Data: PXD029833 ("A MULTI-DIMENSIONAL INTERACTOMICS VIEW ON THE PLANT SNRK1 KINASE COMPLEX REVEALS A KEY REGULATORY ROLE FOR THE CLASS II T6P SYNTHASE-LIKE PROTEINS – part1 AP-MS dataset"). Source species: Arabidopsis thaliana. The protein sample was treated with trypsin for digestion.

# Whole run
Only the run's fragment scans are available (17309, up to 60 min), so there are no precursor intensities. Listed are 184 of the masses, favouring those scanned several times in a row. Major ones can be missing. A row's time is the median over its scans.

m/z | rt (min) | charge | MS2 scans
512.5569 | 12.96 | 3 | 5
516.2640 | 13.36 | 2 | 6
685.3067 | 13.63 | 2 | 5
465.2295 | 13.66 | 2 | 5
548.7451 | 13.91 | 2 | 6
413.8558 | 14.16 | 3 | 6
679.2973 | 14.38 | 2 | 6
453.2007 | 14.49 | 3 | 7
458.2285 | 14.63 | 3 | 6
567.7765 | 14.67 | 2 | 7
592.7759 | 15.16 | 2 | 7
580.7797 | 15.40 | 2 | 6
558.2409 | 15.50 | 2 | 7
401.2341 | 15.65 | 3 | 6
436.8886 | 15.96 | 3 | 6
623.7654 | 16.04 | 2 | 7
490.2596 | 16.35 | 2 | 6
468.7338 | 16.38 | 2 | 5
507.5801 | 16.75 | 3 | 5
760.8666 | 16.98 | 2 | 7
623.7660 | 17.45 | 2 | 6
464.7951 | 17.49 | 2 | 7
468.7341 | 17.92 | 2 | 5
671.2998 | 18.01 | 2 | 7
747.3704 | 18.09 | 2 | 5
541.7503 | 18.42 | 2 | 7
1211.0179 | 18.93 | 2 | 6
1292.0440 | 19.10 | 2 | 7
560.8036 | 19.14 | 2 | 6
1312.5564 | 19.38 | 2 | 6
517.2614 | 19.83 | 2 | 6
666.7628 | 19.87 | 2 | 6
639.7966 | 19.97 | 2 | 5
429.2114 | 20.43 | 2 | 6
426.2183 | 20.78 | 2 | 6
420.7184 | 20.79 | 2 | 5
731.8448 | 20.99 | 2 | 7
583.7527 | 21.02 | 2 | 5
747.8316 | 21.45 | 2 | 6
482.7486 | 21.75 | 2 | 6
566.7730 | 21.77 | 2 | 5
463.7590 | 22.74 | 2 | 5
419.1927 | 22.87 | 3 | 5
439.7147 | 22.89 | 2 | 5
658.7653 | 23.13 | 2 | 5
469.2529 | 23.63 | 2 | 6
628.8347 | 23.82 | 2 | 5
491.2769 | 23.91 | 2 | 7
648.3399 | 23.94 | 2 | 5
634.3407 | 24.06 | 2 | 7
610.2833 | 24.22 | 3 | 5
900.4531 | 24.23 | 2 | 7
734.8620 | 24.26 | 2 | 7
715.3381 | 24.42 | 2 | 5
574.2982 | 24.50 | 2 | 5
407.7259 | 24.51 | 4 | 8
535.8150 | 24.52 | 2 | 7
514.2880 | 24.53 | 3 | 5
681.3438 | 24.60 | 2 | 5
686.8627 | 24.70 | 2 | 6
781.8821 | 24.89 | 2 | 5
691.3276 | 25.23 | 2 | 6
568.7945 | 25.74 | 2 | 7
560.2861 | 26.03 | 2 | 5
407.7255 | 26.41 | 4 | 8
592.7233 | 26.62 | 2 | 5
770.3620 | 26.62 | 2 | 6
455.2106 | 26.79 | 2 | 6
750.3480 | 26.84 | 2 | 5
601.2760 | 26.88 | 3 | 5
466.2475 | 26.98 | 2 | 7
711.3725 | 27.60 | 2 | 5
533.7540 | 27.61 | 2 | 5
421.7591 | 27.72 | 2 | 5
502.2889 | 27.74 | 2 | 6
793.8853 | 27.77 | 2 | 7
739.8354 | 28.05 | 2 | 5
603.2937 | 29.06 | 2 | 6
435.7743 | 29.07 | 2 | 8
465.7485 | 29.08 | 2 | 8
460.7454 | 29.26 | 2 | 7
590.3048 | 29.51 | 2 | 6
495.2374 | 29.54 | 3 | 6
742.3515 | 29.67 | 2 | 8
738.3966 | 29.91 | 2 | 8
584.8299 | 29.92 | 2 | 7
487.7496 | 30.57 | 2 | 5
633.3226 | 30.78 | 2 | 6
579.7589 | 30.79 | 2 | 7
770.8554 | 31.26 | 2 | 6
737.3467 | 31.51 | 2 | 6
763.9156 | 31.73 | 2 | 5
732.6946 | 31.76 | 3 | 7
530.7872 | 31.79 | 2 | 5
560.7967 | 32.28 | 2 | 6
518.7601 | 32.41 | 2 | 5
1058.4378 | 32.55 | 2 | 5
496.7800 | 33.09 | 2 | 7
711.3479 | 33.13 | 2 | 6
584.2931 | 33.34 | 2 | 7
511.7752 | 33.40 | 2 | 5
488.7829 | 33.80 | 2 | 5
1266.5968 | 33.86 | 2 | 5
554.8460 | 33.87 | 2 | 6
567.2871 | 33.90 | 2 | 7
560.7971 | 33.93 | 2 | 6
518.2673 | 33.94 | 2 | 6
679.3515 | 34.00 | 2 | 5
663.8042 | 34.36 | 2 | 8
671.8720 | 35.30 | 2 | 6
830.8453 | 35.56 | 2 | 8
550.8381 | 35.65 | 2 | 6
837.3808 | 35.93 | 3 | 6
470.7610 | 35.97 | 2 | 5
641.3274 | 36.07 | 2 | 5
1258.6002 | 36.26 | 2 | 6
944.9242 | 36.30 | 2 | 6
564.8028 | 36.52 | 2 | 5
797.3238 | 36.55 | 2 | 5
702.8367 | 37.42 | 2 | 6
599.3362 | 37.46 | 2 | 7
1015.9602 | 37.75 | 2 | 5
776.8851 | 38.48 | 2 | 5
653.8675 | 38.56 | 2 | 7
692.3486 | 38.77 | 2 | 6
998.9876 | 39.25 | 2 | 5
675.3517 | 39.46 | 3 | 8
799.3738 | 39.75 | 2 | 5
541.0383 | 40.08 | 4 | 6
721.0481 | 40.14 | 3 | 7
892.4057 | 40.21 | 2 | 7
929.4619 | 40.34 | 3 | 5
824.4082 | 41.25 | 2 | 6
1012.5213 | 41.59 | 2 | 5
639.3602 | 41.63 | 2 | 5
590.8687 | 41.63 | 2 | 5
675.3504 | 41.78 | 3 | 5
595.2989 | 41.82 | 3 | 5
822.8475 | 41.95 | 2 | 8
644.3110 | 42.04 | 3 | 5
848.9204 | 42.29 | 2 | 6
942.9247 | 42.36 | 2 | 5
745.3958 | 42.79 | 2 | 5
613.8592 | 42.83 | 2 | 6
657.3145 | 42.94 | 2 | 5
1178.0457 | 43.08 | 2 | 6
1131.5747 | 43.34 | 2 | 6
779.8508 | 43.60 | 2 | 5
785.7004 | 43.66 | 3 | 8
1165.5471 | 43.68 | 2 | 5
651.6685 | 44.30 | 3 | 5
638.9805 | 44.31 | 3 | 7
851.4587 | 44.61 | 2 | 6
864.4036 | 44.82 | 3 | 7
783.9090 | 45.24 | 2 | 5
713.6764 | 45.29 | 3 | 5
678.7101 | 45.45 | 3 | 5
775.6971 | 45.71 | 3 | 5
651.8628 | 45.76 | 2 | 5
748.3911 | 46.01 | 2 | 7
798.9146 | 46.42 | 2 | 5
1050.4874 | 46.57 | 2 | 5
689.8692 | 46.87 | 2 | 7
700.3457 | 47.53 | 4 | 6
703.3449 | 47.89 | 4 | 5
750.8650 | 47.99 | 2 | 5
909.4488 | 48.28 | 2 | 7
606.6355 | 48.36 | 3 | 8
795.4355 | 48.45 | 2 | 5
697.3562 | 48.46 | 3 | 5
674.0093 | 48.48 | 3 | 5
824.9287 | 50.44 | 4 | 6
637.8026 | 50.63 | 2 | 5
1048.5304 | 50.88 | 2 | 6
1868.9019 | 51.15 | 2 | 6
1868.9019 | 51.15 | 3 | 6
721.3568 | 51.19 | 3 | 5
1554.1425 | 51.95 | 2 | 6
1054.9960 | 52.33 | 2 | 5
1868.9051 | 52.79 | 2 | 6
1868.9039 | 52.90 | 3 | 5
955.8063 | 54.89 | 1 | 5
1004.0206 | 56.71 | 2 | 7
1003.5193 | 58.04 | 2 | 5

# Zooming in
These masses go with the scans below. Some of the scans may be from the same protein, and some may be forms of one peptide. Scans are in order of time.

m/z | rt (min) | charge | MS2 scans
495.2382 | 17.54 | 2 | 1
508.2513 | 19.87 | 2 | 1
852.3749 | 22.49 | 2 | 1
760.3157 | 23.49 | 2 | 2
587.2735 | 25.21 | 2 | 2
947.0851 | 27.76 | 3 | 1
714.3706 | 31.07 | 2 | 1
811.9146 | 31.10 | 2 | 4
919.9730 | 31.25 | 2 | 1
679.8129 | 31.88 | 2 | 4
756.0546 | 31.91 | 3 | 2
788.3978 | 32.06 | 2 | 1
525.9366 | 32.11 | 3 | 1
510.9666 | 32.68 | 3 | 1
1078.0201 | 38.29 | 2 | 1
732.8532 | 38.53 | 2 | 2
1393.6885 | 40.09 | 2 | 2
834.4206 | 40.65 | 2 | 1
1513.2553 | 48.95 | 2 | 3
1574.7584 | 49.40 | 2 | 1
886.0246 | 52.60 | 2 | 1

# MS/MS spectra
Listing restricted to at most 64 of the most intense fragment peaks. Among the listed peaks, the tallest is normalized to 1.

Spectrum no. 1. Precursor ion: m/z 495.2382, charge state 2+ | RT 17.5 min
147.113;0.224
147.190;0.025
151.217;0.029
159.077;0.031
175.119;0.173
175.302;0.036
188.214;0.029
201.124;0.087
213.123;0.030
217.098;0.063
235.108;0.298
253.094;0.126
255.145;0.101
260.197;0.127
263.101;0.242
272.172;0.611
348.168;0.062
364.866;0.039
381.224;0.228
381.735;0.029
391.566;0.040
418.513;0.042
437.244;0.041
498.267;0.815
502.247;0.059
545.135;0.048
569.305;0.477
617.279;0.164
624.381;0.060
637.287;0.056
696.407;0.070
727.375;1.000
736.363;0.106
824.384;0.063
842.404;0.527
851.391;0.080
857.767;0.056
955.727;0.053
Proposed sequence: FDGTAPEPR
Est. probability: 0.99
Other contenders: none
Protein: Thiosulfate/3-mercaptopyruvate sulfurtransferase 1, mitochondrial (STR1, O64530)
Labelled peaks:
mz,ion
159.08,internal GT
175.12,y1
235.11,a2
255.15,y2-NH3
263.10,b2
272.17,y2
498.27,y4
569.31,y5
727.38,y7
824.38,y8-H2O
842.40,y8

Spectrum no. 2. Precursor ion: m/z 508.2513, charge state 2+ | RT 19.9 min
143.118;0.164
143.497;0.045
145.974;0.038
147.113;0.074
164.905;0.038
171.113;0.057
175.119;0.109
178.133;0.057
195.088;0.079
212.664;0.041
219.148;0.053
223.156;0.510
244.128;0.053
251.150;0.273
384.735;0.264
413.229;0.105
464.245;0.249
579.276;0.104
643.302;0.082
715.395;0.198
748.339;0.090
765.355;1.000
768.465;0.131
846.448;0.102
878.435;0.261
Proposed sequence: HIWDTTSR
Est. probability: 0.99
Other contenders: none
Protein: At2g43770 (At2g43770, O22826)
Labelled peaks:
mz,ion
175.12,y1
223.16,a2
251.15,b2
464.25,y4
579.28,y5
765.36,y6
878.44,y7

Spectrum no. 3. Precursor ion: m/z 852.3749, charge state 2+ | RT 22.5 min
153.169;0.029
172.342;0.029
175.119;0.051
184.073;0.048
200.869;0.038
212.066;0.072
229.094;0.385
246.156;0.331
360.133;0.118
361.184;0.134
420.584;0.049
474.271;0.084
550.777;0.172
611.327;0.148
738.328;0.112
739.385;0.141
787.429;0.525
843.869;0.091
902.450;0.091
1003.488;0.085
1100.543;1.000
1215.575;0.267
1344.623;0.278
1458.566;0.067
Proposed sequence: NNMEDPTYQHIDAR
Est. probability: 0.99
Other contenders: none
Protein: Thiosulfate/3-mercaptopyruvate sulfurtransferase 1, mitochondrial (STR1, O64530)
Labelled peaks:
mz,ion
175.12,y1
212.07,b2-NH3
229.09,b2
246.16,y2
360.13,b3
361.18,y3
474.27,y4
550.78,y9++
611.33,y5
738.33,y12++
739.39,y6
843.87,precursor-NH3++
902.45,y7
1003.49,y8
1100.54,y9
1215.58,y10
1344.62,y11

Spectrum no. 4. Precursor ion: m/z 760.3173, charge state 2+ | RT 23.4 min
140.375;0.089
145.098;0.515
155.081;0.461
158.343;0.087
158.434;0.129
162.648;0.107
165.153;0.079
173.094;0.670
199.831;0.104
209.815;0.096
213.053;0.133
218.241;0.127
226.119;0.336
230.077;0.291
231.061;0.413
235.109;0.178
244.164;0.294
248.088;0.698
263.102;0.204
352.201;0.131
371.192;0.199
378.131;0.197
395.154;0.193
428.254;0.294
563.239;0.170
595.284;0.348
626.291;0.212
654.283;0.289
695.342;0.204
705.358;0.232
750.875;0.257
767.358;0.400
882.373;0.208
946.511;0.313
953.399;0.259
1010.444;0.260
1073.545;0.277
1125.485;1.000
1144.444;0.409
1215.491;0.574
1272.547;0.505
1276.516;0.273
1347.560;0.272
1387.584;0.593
Proposed sequence: ATAGDTHLGGEDFDN
Est. probability: 0.99
Other contenders: none
Protein: Heat shock 70 kDa protein 1 (HSP70-1, P22953) (or a close relative)
Labelled peaks:
mz,ion
145.10,a2
155.08,b2-H2O
173.09,b2
226.12,b3-H2O
230.08,y2-H2O
231.06,y2-NH3
235.11,internal DF-CO
248.09,y2
263.10,internal DF
352.20,internal THL
378.13,y3-NH3
395.15,y3
563.24,b12++
626.29,a7
654.28,b7
767.36,b8
1010.44,b11
1125.49,b12
1272.55,b13
1276.52,y12
1347.56,y13
1387.58,b14

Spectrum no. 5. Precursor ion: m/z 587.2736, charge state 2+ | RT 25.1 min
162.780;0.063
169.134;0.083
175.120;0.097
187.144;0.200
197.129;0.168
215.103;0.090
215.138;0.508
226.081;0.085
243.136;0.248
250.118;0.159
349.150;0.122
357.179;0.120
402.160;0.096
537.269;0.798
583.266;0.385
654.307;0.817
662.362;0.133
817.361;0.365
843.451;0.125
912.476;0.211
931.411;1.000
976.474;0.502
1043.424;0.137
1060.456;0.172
Proposed sequence: LENYAYNMR
Est. probability: 0.99
Other contenders: none
Protein: Heat shock 70 kDa protein 1 (HSP70-1, P22953) (or a close relative)
Labelled peaks:
mz,ion
175.12,y1
215.14,a2
243.14,b2
349.15,internal NYA
357.18,b3
583.27,y4
654.31,y5
817.36,y6
931.41,y7
1043.42,y8-NH3
1060.46,y8

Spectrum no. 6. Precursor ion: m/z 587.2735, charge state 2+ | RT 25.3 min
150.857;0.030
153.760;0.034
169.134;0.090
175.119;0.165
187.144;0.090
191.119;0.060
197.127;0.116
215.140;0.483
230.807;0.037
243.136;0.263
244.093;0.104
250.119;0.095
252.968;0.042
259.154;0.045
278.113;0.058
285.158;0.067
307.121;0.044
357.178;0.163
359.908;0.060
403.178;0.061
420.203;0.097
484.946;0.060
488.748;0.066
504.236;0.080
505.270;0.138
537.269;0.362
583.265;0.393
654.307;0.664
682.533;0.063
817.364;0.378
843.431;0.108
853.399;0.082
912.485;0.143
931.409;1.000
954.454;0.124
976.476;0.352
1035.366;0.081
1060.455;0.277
Same precursor as scan 5 and at about the same time. Recurring here: that scan's b2, b3, y1, y4, y5, y6, y7 and y8.
Proposed sequence: LENYAYNMR
Est. probability: 0.99
Other contenders: none
Protein: Heat shock 70 kDa protein 1 (HSP70-1, P22953) (or a close relative)
Labelled peaks:
mz,ion
175.12,y1
215.14,a2
243.14,b2
244.09,internal EN
250.12,internal NY-CO
278.11,internal NY
357.18,b3
403.18,y3-NH3
420.20,y3
583.27,y4
654.31,y5
817.36,y6
931.41,y7
1060.46,y8

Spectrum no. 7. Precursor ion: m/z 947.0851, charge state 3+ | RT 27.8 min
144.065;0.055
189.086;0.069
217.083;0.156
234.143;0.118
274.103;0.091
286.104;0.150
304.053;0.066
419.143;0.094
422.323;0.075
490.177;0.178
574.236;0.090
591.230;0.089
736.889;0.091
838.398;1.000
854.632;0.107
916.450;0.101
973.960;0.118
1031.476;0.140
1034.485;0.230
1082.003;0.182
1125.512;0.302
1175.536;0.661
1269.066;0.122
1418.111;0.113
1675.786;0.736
Proposed sequence: DTSDATSTDNGVPESAEKPVQMETDSK
Est. probability: 0.90
Other contenders: none
Protein: a variant or close relative of Heat shock 70 kDa protein 14 (HSP70-14, Q9S7C0)
Labelled peaks:
mz,ion
189.09,a2
217.08,b2
234.14,y2
274.10,internal SDA
286.10,b3-H2O
419.14,b4
490.18,b5
591.23,b6
838.40,y15++
916.45,y17++
1034.49,y9
1175.54,y22++
1675.79,y15

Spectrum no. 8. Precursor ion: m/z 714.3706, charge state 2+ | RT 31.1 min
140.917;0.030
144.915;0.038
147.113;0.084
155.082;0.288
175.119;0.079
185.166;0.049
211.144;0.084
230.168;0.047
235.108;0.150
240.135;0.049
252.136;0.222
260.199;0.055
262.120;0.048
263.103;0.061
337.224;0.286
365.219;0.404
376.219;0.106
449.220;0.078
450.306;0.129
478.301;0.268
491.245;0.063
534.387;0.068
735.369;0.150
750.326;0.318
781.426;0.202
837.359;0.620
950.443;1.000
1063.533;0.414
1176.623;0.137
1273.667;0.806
Proposed sequence: GPPLIISGSDDGTAK
Est. probability: 0.99
Other contenders: none
Protein: At2g43770 (At2g43770, O22826)
Labelled peaks:
mz,ion
147.11,y1
155.08,b2
211.14,internal PL
252.14,b3
337.22,a4
365.22,b4
376.22,y4
450.31,a5
478.30,b5
491.25,y5
750.33,y8
837.36,y9
950.44,y10
1063.53,y11
1176.62,y12
1273.67,y13

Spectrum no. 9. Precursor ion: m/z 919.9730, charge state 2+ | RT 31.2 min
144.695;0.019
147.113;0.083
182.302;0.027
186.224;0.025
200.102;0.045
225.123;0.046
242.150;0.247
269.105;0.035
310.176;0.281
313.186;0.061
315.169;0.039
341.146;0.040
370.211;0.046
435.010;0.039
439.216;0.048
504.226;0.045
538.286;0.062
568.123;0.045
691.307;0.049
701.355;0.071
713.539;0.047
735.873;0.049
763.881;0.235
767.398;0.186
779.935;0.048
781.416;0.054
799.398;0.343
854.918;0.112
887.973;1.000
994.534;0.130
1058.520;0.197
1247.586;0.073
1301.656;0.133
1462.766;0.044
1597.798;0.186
Proposed sequence: IQAGPADKPM(ox)IYVEYK
Est. probability: 0.99
Other contenders: none
Protein: Heat shock 70 kDa protein 1 (HSP70-1, P22953)
Labelled peaks:
mz,ion
147.11,y1
200.10,internal QA
225.12,b2-NH3
242.15,b2
310.18,y2
313.19,b3
341.15,internal GPAD
370.21,b4
439.22,y3
538.29,y4
701.36,y5
763.88,y13++
767.40,y14-CH4SO++
781.42,b8
799.40,y14++
854.92,y15-NH3++
887.97,precursor-CH4SO++
1058.52,y8
1301.66,b12
1462.77,y13-CH4SO
1597.80,y14

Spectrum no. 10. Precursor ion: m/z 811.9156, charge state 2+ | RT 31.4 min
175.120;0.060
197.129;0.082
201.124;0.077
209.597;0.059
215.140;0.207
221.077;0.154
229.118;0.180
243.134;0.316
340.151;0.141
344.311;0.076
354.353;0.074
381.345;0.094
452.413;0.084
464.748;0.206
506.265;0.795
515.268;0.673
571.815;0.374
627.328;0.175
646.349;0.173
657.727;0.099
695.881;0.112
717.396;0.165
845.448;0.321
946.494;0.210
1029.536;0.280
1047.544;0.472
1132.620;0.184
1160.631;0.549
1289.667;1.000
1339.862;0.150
Proposed sequence: RTLSSTAQTTIEIDS
Est. probability: 0.99
Other contenders: none
Protein: Heat shock 70 kDa protein 1 (HSP70-1, P22953) (or a close relative)
Labelled peaks:
mz,ion
197.13,internal TL-H2O
201.12,internal LS
215.14,internal TL
221.08,y2
229.12,internal ID
243.13,internal IE
464.75,b9-H2O++
515.27,b10-H2O++
571.82,b11-H2O++
646.35,b6
717.40,b7
845.45,b8
946.49,b9
1029.54,b10-H2O
1047.54,b10
1160.63,b11
1289.67,b12

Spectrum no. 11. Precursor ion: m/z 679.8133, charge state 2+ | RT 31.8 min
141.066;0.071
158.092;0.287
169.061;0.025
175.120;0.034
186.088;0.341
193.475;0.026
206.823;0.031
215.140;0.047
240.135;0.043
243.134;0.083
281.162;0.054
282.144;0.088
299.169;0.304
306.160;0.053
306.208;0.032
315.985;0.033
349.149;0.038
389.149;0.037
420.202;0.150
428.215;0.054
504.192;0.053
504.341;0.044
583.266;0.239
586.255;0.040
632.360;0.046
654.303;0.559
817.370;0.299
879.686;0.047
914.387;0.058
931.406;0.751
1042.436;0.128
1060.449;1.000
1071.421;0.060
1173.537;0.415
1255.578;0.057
Against scan 5, this peptide measures about 185.08 Da heavier. The peaks in common include that scan's y1, y4, y5, y6, y7 and y8. Shifted by that mass: scan 5's b2 to 428.22 (b4 here).
Proposed sequence: NALENYAYNMR
Est. probability: 0.99
Other contenders: none
Protein: Heat shock 70 kDa protein 1 (HSP70-1, P22953) (or a close relative)
Labelled peaks:
mz,ion
158.09,a2
169.06,b2-NH3
175.12,y1
186.09,b2
215.14,internal LE-CO
243.13,internal LE
281.16,b3-H2O
282.14,b3-NH3
299.17,b3
306.16,y2
349.15,internal NYA
420.20,y3
428.22,b4
583.27,y4
654.30,y5
817.37,y6
914.39,y7-NH3
931.41,y7
1042.44,y8-H2O
1060.45,y8
1173.54,y9

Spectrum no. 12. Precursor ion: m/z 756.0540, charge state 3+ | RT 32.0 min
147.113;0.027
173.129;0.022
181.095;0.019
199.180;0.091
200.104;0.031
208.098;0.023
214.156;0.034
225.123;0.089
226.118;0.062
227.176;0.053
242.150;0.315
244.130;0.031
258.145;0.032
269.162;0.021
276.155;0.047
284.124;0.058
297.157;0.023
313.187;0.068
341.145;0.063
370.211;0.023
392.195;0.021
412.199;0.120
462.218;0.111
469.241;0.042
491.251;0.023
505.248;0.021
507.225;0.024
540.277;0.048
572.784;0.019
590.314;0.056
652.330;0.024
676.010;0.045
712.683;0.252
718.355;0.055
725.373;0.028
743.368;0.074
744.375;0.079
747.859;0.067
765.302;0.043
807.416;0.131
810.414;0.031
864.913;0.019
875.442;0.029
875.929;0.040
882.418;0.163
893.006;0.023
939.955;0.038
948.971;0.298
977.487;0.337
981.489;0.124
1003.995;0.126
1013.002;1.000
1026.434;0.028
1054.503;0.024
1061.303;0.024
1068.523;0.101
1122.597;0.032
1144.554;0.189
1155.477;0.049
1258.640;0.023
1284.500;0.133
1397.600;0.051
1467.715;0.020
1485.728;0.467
Compared with scan 9, the neutral mass is about 427.21 Da heavier. Recurring here: scan 9's b2, b3, b4 and y1. Shifted by that mass, divided by the ion's charge: that scan's y8 to 1485.73 (y12 here), y13++ to 977.49 (y17++ here), y14++ to 1013.00 (y18++ here).
Proposed sequence: IQAGPADKPMIYVEYKGEEK
Est. probability: 0.99
Other contenders: none
Protein: Heat shock 70 kDa protein 1 (HSP70-1, P22953)
Labelled peaks:
mz,ion
147.11,y1
200.10,internal QA
214.16,a2
225.12,b2-NH3
226.12,internal AGP
242.15,b2
244.13,internal DK
258.15,y2-H2O
276.16,y2
284.12,internal PAD
297.16,internal AGPA
313.19,b3
341.15,internal GPAD
370.21,b4
462.22,y4
491.25,y8++
505.25,internal PMIY
572.78,y9++
590.31,y5
718.36,y19+++
743.37,y12++
807.42,y13++
882.42,y7
948.97,y16++
977.49,y17++
981.49,y8
1004.00,y18-H2O++
1013.00,y18++
1068.52,y19-NH3++
1122.60,b11
1144.55,y9
1467.72,y12-H2O
1485.73,y12

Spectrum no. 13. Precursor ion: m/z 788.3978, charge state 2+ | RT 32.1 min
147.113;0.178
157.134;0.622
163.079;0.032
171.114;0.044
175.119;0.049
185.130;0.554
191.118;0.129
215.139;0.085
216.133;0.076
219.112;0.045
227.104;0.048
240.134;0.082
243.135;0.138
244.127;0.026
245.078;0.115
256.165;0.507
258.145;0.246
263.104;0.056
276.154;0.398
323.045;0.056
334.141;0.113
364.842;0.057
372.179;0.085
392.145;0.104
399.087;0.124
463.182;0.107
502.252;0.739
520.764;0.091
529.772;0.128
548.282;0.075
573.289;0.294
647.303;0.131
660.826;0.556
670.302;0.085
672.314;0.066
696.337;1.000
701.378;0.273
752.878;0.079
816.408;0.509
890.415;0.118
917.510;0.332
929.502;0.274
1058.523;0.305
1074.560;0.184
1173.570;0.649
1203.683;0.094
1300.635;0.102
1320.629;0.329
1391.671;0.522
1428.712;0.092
Proposed sequence: AIAFDEIDKAPEEK
Est. probability: 0.99
Other contenders: none
Protein: Elongation factor Tu, mitochondrial (TUFA, Q9ZT91)
Labelled peaks:
mz,ion
147.11,y1
157.13,a2
185.13,b2
191.12,internal AF-CO
215.14,internal EI-CO
216.13,internal DK-CO
219.11,internal AF
227.10,internal PE
243.14,internal EI
244.13,internal DK
245.08,internal DE
256.17,b3
258.15,y2-H2O
263.10,internal FD
276.15,y2
334.14,internal AFD
392.15,internal FDE
463.18,internal AFDE
502.25,y4
520.76,y9-H2O++
529.77,y9++
573.29,y5
647.30,b6
660.83,y11++
696.34,y12++
701.38,y6
752.88,y13++
816.41,y7
929.50,y8
1058.52,y9
1074.56,b10
1173.57,y10
1300.64,b12
1320.63,y11
1391.67,y12

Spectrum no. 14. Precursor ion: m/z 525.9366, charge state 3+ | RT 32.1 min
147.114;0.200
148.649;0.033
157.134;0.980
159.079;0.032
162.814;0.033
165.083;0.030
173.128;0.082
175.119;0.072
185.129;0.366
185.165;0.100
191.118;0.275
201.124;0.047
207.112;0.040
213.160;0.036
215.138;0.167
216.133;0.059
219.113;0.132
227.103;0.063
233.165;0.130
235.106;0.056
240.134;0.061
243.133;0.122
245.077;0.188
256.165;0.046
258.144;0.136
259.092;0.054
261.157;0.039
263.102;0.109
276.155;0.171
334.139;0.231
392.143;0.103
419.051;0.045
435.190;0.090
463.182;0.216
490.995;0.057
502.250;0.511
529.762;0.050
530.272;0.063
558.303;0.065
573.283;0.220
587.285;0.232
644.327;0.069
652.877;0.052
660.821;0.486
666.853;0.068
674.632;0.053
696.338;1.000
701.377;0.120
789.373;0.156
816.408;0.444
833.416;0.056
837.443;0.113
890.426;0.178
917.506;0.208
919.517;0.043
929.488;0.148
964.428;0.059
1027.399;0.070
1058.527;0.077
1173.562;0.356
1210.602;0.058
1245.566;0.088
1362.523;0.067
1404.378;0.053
Same neutral mass as scan 13, at another charge and at about the same time. Shared peaks include that scan's y5, y6, y7, y8, y9, y10, y11++ and y12++.
Proposed sequence: AIAFDEIDKAPEEK
Est. probability: 0.99
Other contenders: none
Protein: Elongation factor Tu, mitochondrial (TUFA, Q9ZT91)
Labelled peaks:
mz,ion
147.11,y1
157.13,a2
185.13,b2
191.12,internal AF-CO
215.14,internal EI-CO
219.11,internal AF
227.10,internal PE
235.11,internal FD-CO
243.13,internal EI
245.08,internal DE
256.17,b3
258.14,y2-H2O
259.09,internal EE
263.10,internal FD
276.16,y2
334.14,internal AFD
392.14,internal FDE
463.18,internal AFDE
502.25,y4
573.28,y5
587.29,y10++
660.82,y11++
696.34,y12++
701.38,y6
816.41,y7
929.49,y8
1058.53,y9
1173.56,y10

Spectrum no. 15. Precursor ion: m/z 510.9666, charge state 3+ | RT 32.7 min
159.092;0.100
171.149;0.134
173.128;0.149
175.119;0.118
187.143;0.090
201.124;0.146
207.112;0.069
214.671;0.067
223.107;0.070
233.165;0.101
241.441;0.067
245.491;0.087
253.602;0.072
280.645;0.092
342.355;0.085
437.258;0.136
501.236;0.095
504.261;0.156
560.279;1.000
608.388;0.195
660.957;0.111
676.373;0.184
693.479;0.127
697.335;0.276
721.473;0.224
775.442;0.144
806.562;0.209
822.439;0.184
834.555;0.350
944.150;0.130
Proposed sequence: RPLLQLLHPNSSR
Est. probability: 0.90
Other contenders: none
Protein: Pumilio homolog 24 (APUM24, Q9LRZ3)
Labelled peaks:
mz,ion
175.12,y1
280.65,y5++
560.28,y5
608.39,b5
693.48,a6
697.34,y6
721.47,b6
806.56,a7
834.56,b7

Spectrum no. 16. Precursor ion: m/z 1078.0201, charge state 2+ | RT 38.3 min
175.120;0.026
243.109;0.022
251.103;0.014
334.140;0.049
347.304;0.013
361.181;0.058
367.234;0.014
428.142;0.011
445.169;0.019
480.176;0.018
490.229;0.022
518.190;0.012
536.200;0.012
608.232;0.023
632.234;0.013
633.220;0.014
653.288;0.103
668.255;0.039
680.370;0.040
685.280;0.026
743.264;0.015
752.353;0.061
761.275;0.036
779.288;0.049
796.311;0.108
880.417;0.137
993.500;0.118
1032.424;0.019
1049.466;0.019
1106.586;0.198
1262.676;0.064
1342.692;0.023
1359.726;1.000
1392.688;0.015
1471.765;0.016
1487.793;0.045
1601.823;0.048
Proposed sequence: STYSDNQPGVLIQVYEGER
Est. probability: 0.99
Other contenders: none
Protein: Heat shock 70 kDa protein 1 (HSP70-1, P22953) (or a close relative)
Labelled peaks:
mz,ion
175.12,y1
243.11,internal NQ
251.10,internal YS
334.14,b3-H2O
361.18,y3
367.23,internal PGVL
445.17,internal SDNQ
480.18,internal YSDN
490.23,y4
536.20,b5-H2O
653.29,y5
668.26,b6
680.37,y12++
752.35,y6
779.29,b7-NH3
796.31,b7
880.42,y7
993.50,y8
1032.42,b10-NH3
1049.47,b10
1106.59,y9
1262.68,y11
1342.69,y12-NH3
1359.73,y12
1487.79,y13
1601.82,y14

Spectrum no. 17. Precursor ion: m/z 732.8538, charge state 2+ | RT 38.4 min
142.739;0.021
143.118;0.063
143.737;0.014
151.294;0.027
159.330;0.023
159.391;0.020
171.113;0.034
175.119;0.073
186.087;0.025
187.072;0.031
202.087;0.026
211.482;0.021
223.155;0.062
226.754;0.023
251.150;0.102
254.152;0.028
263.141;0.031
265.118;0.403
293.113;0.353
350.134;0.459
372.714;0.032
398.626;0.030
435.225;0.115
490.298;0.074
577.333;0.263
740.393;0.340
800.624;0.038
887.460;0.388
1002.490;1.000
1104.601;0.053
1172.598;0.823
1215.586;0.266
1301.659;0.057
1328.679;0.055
Proposed sequence: YEGIDFYSTITR
Est. probability: 0.99
Other contenders: none
Protein: Heat shock 70 kDa protein 1 (HSP70-1, P22953)
Labelled peaks:
mz,ion
143.12,internal GI-CO
171.11,internal GI
175.12,y1
187.07,internal EG
265.12,a2
293.11,b2
350.13,b3
435.23,y7-H2O++
490.30,y4
577.33,y5
740.39,y6
887.46,y7
1002.49,y8
1172.60,y10

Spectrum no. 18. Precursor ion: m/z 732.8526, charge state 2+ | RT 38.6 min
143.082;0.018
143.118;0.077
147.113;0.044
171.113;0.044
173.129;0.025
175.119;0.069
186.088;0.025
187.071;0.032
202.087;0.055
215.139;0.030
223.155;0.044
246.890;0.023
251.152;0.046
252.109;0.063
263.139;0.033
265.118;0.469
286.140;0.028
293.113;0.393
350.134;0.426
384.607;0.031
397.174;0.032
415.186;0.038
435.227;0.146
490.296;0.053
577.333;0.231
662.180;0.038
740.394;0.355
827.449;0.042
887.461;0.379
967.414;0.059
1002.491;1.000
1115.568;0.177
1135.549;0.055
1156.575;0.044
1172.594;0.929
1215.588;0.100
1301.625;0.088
The same precursor as scan 17 and at about the same time. The peaks in common include scan 17's b3, y1, y4, y5, y6, y7, y8 and y10.
Proposed sequence: YEGIDFYSTITR
Est. probability: 0.99
Other contenders: none
Protein: Heat shock 70 kDa protein 1 (HSP70-1, P22953)
Labelled peaks:
mz,ion
143.12,internal GI-CO
171.11,internal GI
175.12,y1
187.07,internal EG
215.14,internal TI
265.12,a2
286.14,internal GID
293.11,b2
350.13,b3
415.19,internal EGID
435.23,y7-H2O++
490.30,y4
577.33,y5
740.39,y6
887.46,y7
1002.49,y8
1115.57,y9
1172.59,y10
1301.63,y11

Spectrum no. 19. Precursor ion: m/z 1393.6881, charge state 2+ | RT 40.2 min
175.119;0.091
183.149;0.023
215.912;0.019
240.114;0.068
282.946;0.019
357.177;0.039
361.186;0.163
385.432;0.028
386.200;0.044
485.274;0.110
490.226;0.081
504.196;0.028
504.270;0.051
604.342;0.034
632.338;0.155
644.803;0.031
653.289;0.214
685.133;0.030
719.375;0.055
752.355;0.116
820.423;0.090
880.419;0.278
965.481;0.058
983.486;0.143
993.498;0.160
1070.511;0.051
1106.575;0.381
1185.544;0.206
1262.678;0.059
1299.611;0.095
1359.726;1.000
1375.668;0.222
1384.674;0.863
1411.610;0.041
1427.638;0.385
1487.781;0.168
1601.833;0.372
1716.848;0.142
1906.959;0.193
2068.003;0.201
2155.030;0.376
Relative to scan 16, the neutral mass is about 631.34 Da heavier. The peaks in common include that scan's y6, y7, y8, y9, y11, y12, y13 and y14. Shifted by that mass: that scan's b7 to 1427.64 (b12 here).
Proposed sequence: KEQVFSTYSDNQPGVLIQVYEGER
Est. probability: 0.99
Other contenders: none
Protein: Heat shock 70 kDa protein 1 (HSP70-1, P22953) (or a close relative)
Labelled peaks:
mz,ion
175.12,y1
357.18,internal EQV
361.19,y3
386.20,b3
485.27,b4
490.23,y4
604.34,a5
632.34,b5
653.29,y5
719.38,b6
752.36,y6
820.42,b7
880.42,y7
965.48,b8-H2O
983.49,b8
993.50,y8
1070.51,b9
1106.58,y9
1185.54,b10
1262.68,y11
1359.73,y12
1384.67,precursor-H2O++
1427.64,b12
1487.78,y13
1601.83,y14
1716.85,y15
1906.96,b17
2068.00,y18
2155.03,y19

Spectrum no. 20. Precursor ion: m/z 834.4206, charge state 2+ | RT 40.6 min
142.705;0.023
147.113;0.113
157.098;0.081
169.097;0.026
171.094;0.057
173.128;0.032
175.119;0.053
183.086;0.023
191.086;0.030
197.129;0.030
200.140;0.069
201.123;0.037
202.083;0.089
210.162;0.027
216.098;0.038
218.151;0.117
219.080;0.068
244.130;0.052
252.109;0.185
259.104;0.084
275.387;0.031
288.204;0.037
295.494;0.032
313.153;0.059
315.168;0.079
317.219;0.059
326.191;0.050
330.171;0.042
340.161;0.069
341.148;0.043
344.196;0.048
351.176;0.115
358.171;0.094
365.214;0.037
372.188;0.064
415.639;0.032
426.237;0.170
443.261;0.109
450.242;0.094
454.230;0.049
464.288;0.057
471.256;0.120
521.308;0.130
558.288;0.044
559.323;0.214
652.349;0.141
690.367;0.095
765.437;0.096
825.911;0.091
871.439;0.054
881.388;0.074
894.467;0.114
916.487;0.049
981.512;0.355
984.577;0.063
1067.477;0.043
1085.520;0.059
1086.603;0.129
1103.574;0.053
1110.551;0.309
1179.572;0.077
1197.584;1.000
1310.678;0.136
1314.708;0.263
Proposed sequence: VGSNLSESEIMGFVAK
Est. probability: 0.99
Other contenders: none
Protein: 4-coumarate--CoA ligase-like 2 (4CLL2, Q84P25)
Labelled peaks:
mz,ion
147.11,y1
157.10,b2
200.14,y2-H2O
201.12,y2-NH3
202.08,internal SN
218.15,y2
244.13,b3
259.10,internal GSN
315.17,internal SNL
317.22,y3
340.16,b4-H2O
341.15,b4-NH3
358.17,b4
372.19,internal GSNL
443.26,a5
454.23,b5-NH3
464.29,y4
471.26,b5
521.31,y5
558.29,b6
652.35,y6
765.44,y7
825.91,precursor-NH3++
894.47,y8
981.51,y9
1110.55,y10
1179.57,y11-H2O
1197.58,y11
1310.68,y12

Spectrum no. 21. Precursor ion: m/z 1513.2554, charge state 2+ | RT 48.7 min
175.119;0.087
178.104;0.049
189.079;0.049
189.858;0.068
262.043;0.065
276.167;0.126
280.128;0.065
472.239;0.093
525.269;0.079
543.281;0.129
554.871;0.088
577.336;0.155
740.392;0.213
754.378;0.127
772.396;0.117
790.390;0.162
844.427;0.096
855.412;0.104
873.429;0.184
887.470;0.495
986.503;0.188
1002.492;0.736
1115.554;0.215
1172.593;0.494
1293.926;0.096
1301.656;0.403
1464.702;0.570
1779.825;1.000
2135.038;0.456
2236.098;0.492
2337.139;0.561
Against scan 17, the neutral mass is about 1560.80 Da heavier. Recurring here: scan 17's y1, y5, y6, y7, y8 and y10.
Proposed sequence: TLSSTAQTTIEIDSLYEGIDFYSTITR
Est. probability: 0.99
Other contenders: none
Protein: Heat shock 70 kDa protein 1 (HSP70-1, P22953)
Labelled peaks:
mz,ion
175.12,y1
276.17,y2
472.24,b5-H2O
543.28,b6-H2O
577.34,y5
740.39,y6
772.40,b8-H2O
790.39,b8
873.43,b9-H2O
887.47,y7
986.50,b10-H2O
1002.49,y8
1115.55,y9
1172.59,y10
1301.66,y11
1464.70,y12
1779.83,y15
2135.04,y18
2236.10,y19
2337.14,y20

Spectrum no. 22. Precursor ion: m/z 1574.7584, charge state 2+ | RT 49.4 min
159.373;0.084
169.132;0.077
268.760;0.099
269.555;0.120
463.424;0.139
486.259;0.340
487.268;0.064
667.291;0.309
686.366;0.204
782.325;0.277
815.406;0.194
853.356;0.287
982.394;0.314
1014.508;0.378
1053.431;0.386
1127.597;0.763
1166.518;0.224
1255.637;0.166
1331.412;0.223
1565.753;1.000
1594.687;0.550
Proposed sequence: KIEDSIEQAIQWLEGNQLAEADEFEDK
Est. probability: 0.99
Other contenders: none
Protein: Heat shock 70 kDa protein 1 (HSP70-1, P22953)
Labelled peaks:
mz,ion
486.26,b4
667.29,y5
686.37,b6
782.33,y6
815.41,b7
853.36,y7
982.39,y8
1014.51,b9
1053.43,y9
1127.60,b10
1166.52,y10
1255.64,b11
1565.75,precursor-H2O++
1594.69,y14

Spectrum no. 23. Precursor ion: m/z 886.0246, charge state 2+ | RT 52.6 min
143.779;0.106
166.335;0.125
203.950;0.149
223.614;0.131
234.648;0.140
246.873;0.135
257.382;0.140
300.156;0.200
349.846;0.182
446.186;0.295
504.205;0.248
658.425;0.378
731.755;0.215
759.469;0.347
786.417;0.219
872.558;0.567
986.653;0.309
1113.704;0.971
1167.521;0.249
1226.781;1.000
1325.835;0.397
Proposed sequence: TSAADVLQLLTGSLLLR
Est. probability: 0.90
Other contenders: none
Protein: Pumilio homolog 24 (APUM24, Q9LRZ3)
Labelled peaks:
mz,ion
446.19,b5
658.43,y6
759.47,y7
872.56,y8
1113.70,y10
1226.78,y11
1325.84,y12

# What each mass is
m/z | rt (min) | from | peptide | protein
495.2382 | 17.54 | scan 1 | FDGTAPEPR | STR1
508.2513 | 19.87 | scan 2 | HIWDTTSR | At2g43770 (O22826)
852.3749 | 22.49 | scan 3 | NNMEDPTYQHIDAR | STR1
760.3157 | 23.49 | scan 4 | ATAGDTHLGGEDFDN | HSP70-1 (or a close relative)
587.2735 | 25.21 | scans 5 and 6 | LENYAYNMR | HSP70-1 (or a close relative)
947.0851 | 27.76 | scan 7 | DTSDATSTDNGVPESAEKPVQMETDSK | a variant or close relative of HSP70-14
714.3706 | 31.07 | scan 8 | GPPLIISGSDDGTAK | At2g43770 (O22826)
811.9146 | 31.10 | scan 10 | RTLSSTAQTTIEIDS | HSP70-1 (or a close relative)
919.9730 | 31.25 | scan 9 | IQAGPADKPM(ox)IYVEYK | HSP70-1
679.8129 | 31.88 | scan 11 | NALENYAYNMR | HSP70-1 (or a close relative)
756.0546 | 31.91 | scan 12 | IQAGPADKPMIYVEYKGEEK | HSP70-1
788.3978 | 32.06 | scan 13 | AIAFDEIDKAPEEK | TUFA
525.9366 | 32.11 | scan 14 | AIAFDEIDKAPEEK | TUFA
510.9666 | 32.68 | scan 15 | RPLLQLLHPNSSR | APUM24
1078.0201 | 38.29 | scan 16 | STYSDNQPGVLIQVYEGER | HSP70-1 (or a close relative)
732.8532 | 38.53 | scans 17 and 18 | YEGIDFYSTITR | HSP70-1
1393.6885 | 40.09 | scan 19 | KEQVFSTYSDNQPGVLIQVYEGER | HSP70-1 (or a close relative)
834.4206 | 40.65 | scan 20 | VGSNLSESEIMGFVAK | 4CLL2
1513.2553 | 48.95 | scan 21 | TLSSTAQTTIEIDSLYEGIDFYSTITR | HSP70-1
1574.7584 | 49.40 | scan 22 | KIEDSIEQAIQWLEGNQLAEADEFEDK | HSP70-1
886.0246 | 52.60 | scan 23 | TSAADVLQLLTGSLLLR | APUM24

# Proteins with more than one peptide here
- Scans 1 and 3: 2 peptides of Thiosulfate/3-mercaptopyruvate sulfurtransferase 1, mitochondrial (STR1, O64530). These scans cover residues 256-269 and 274-282 of its 379 residues.
- Scans 2 and 8: 2 peptides of At2g43770 (At2g43770, O22826). These scans cover residues 150-164 and 297-304 of its 343 residues.
- Scans 4, 5, 6, 9, 10, 11, 12, 16, 17, 18, 19, 21 and 22: 11 peptides of Heat shock 70 kDa protein 1 (HSP70-1, P22953). These scans cover residues 97-116, 227-241, 278-305, 430-453, 546-556 and 575-601 of its 651 residues. 6 of the peptides could also come from a close relative.
- Scans 15 and 23: 2 peptides of Pumilio homolog 24 (APUM24, Q9LRZ3). These scans cover residues 296-312 and 395-407 of its 641 residues.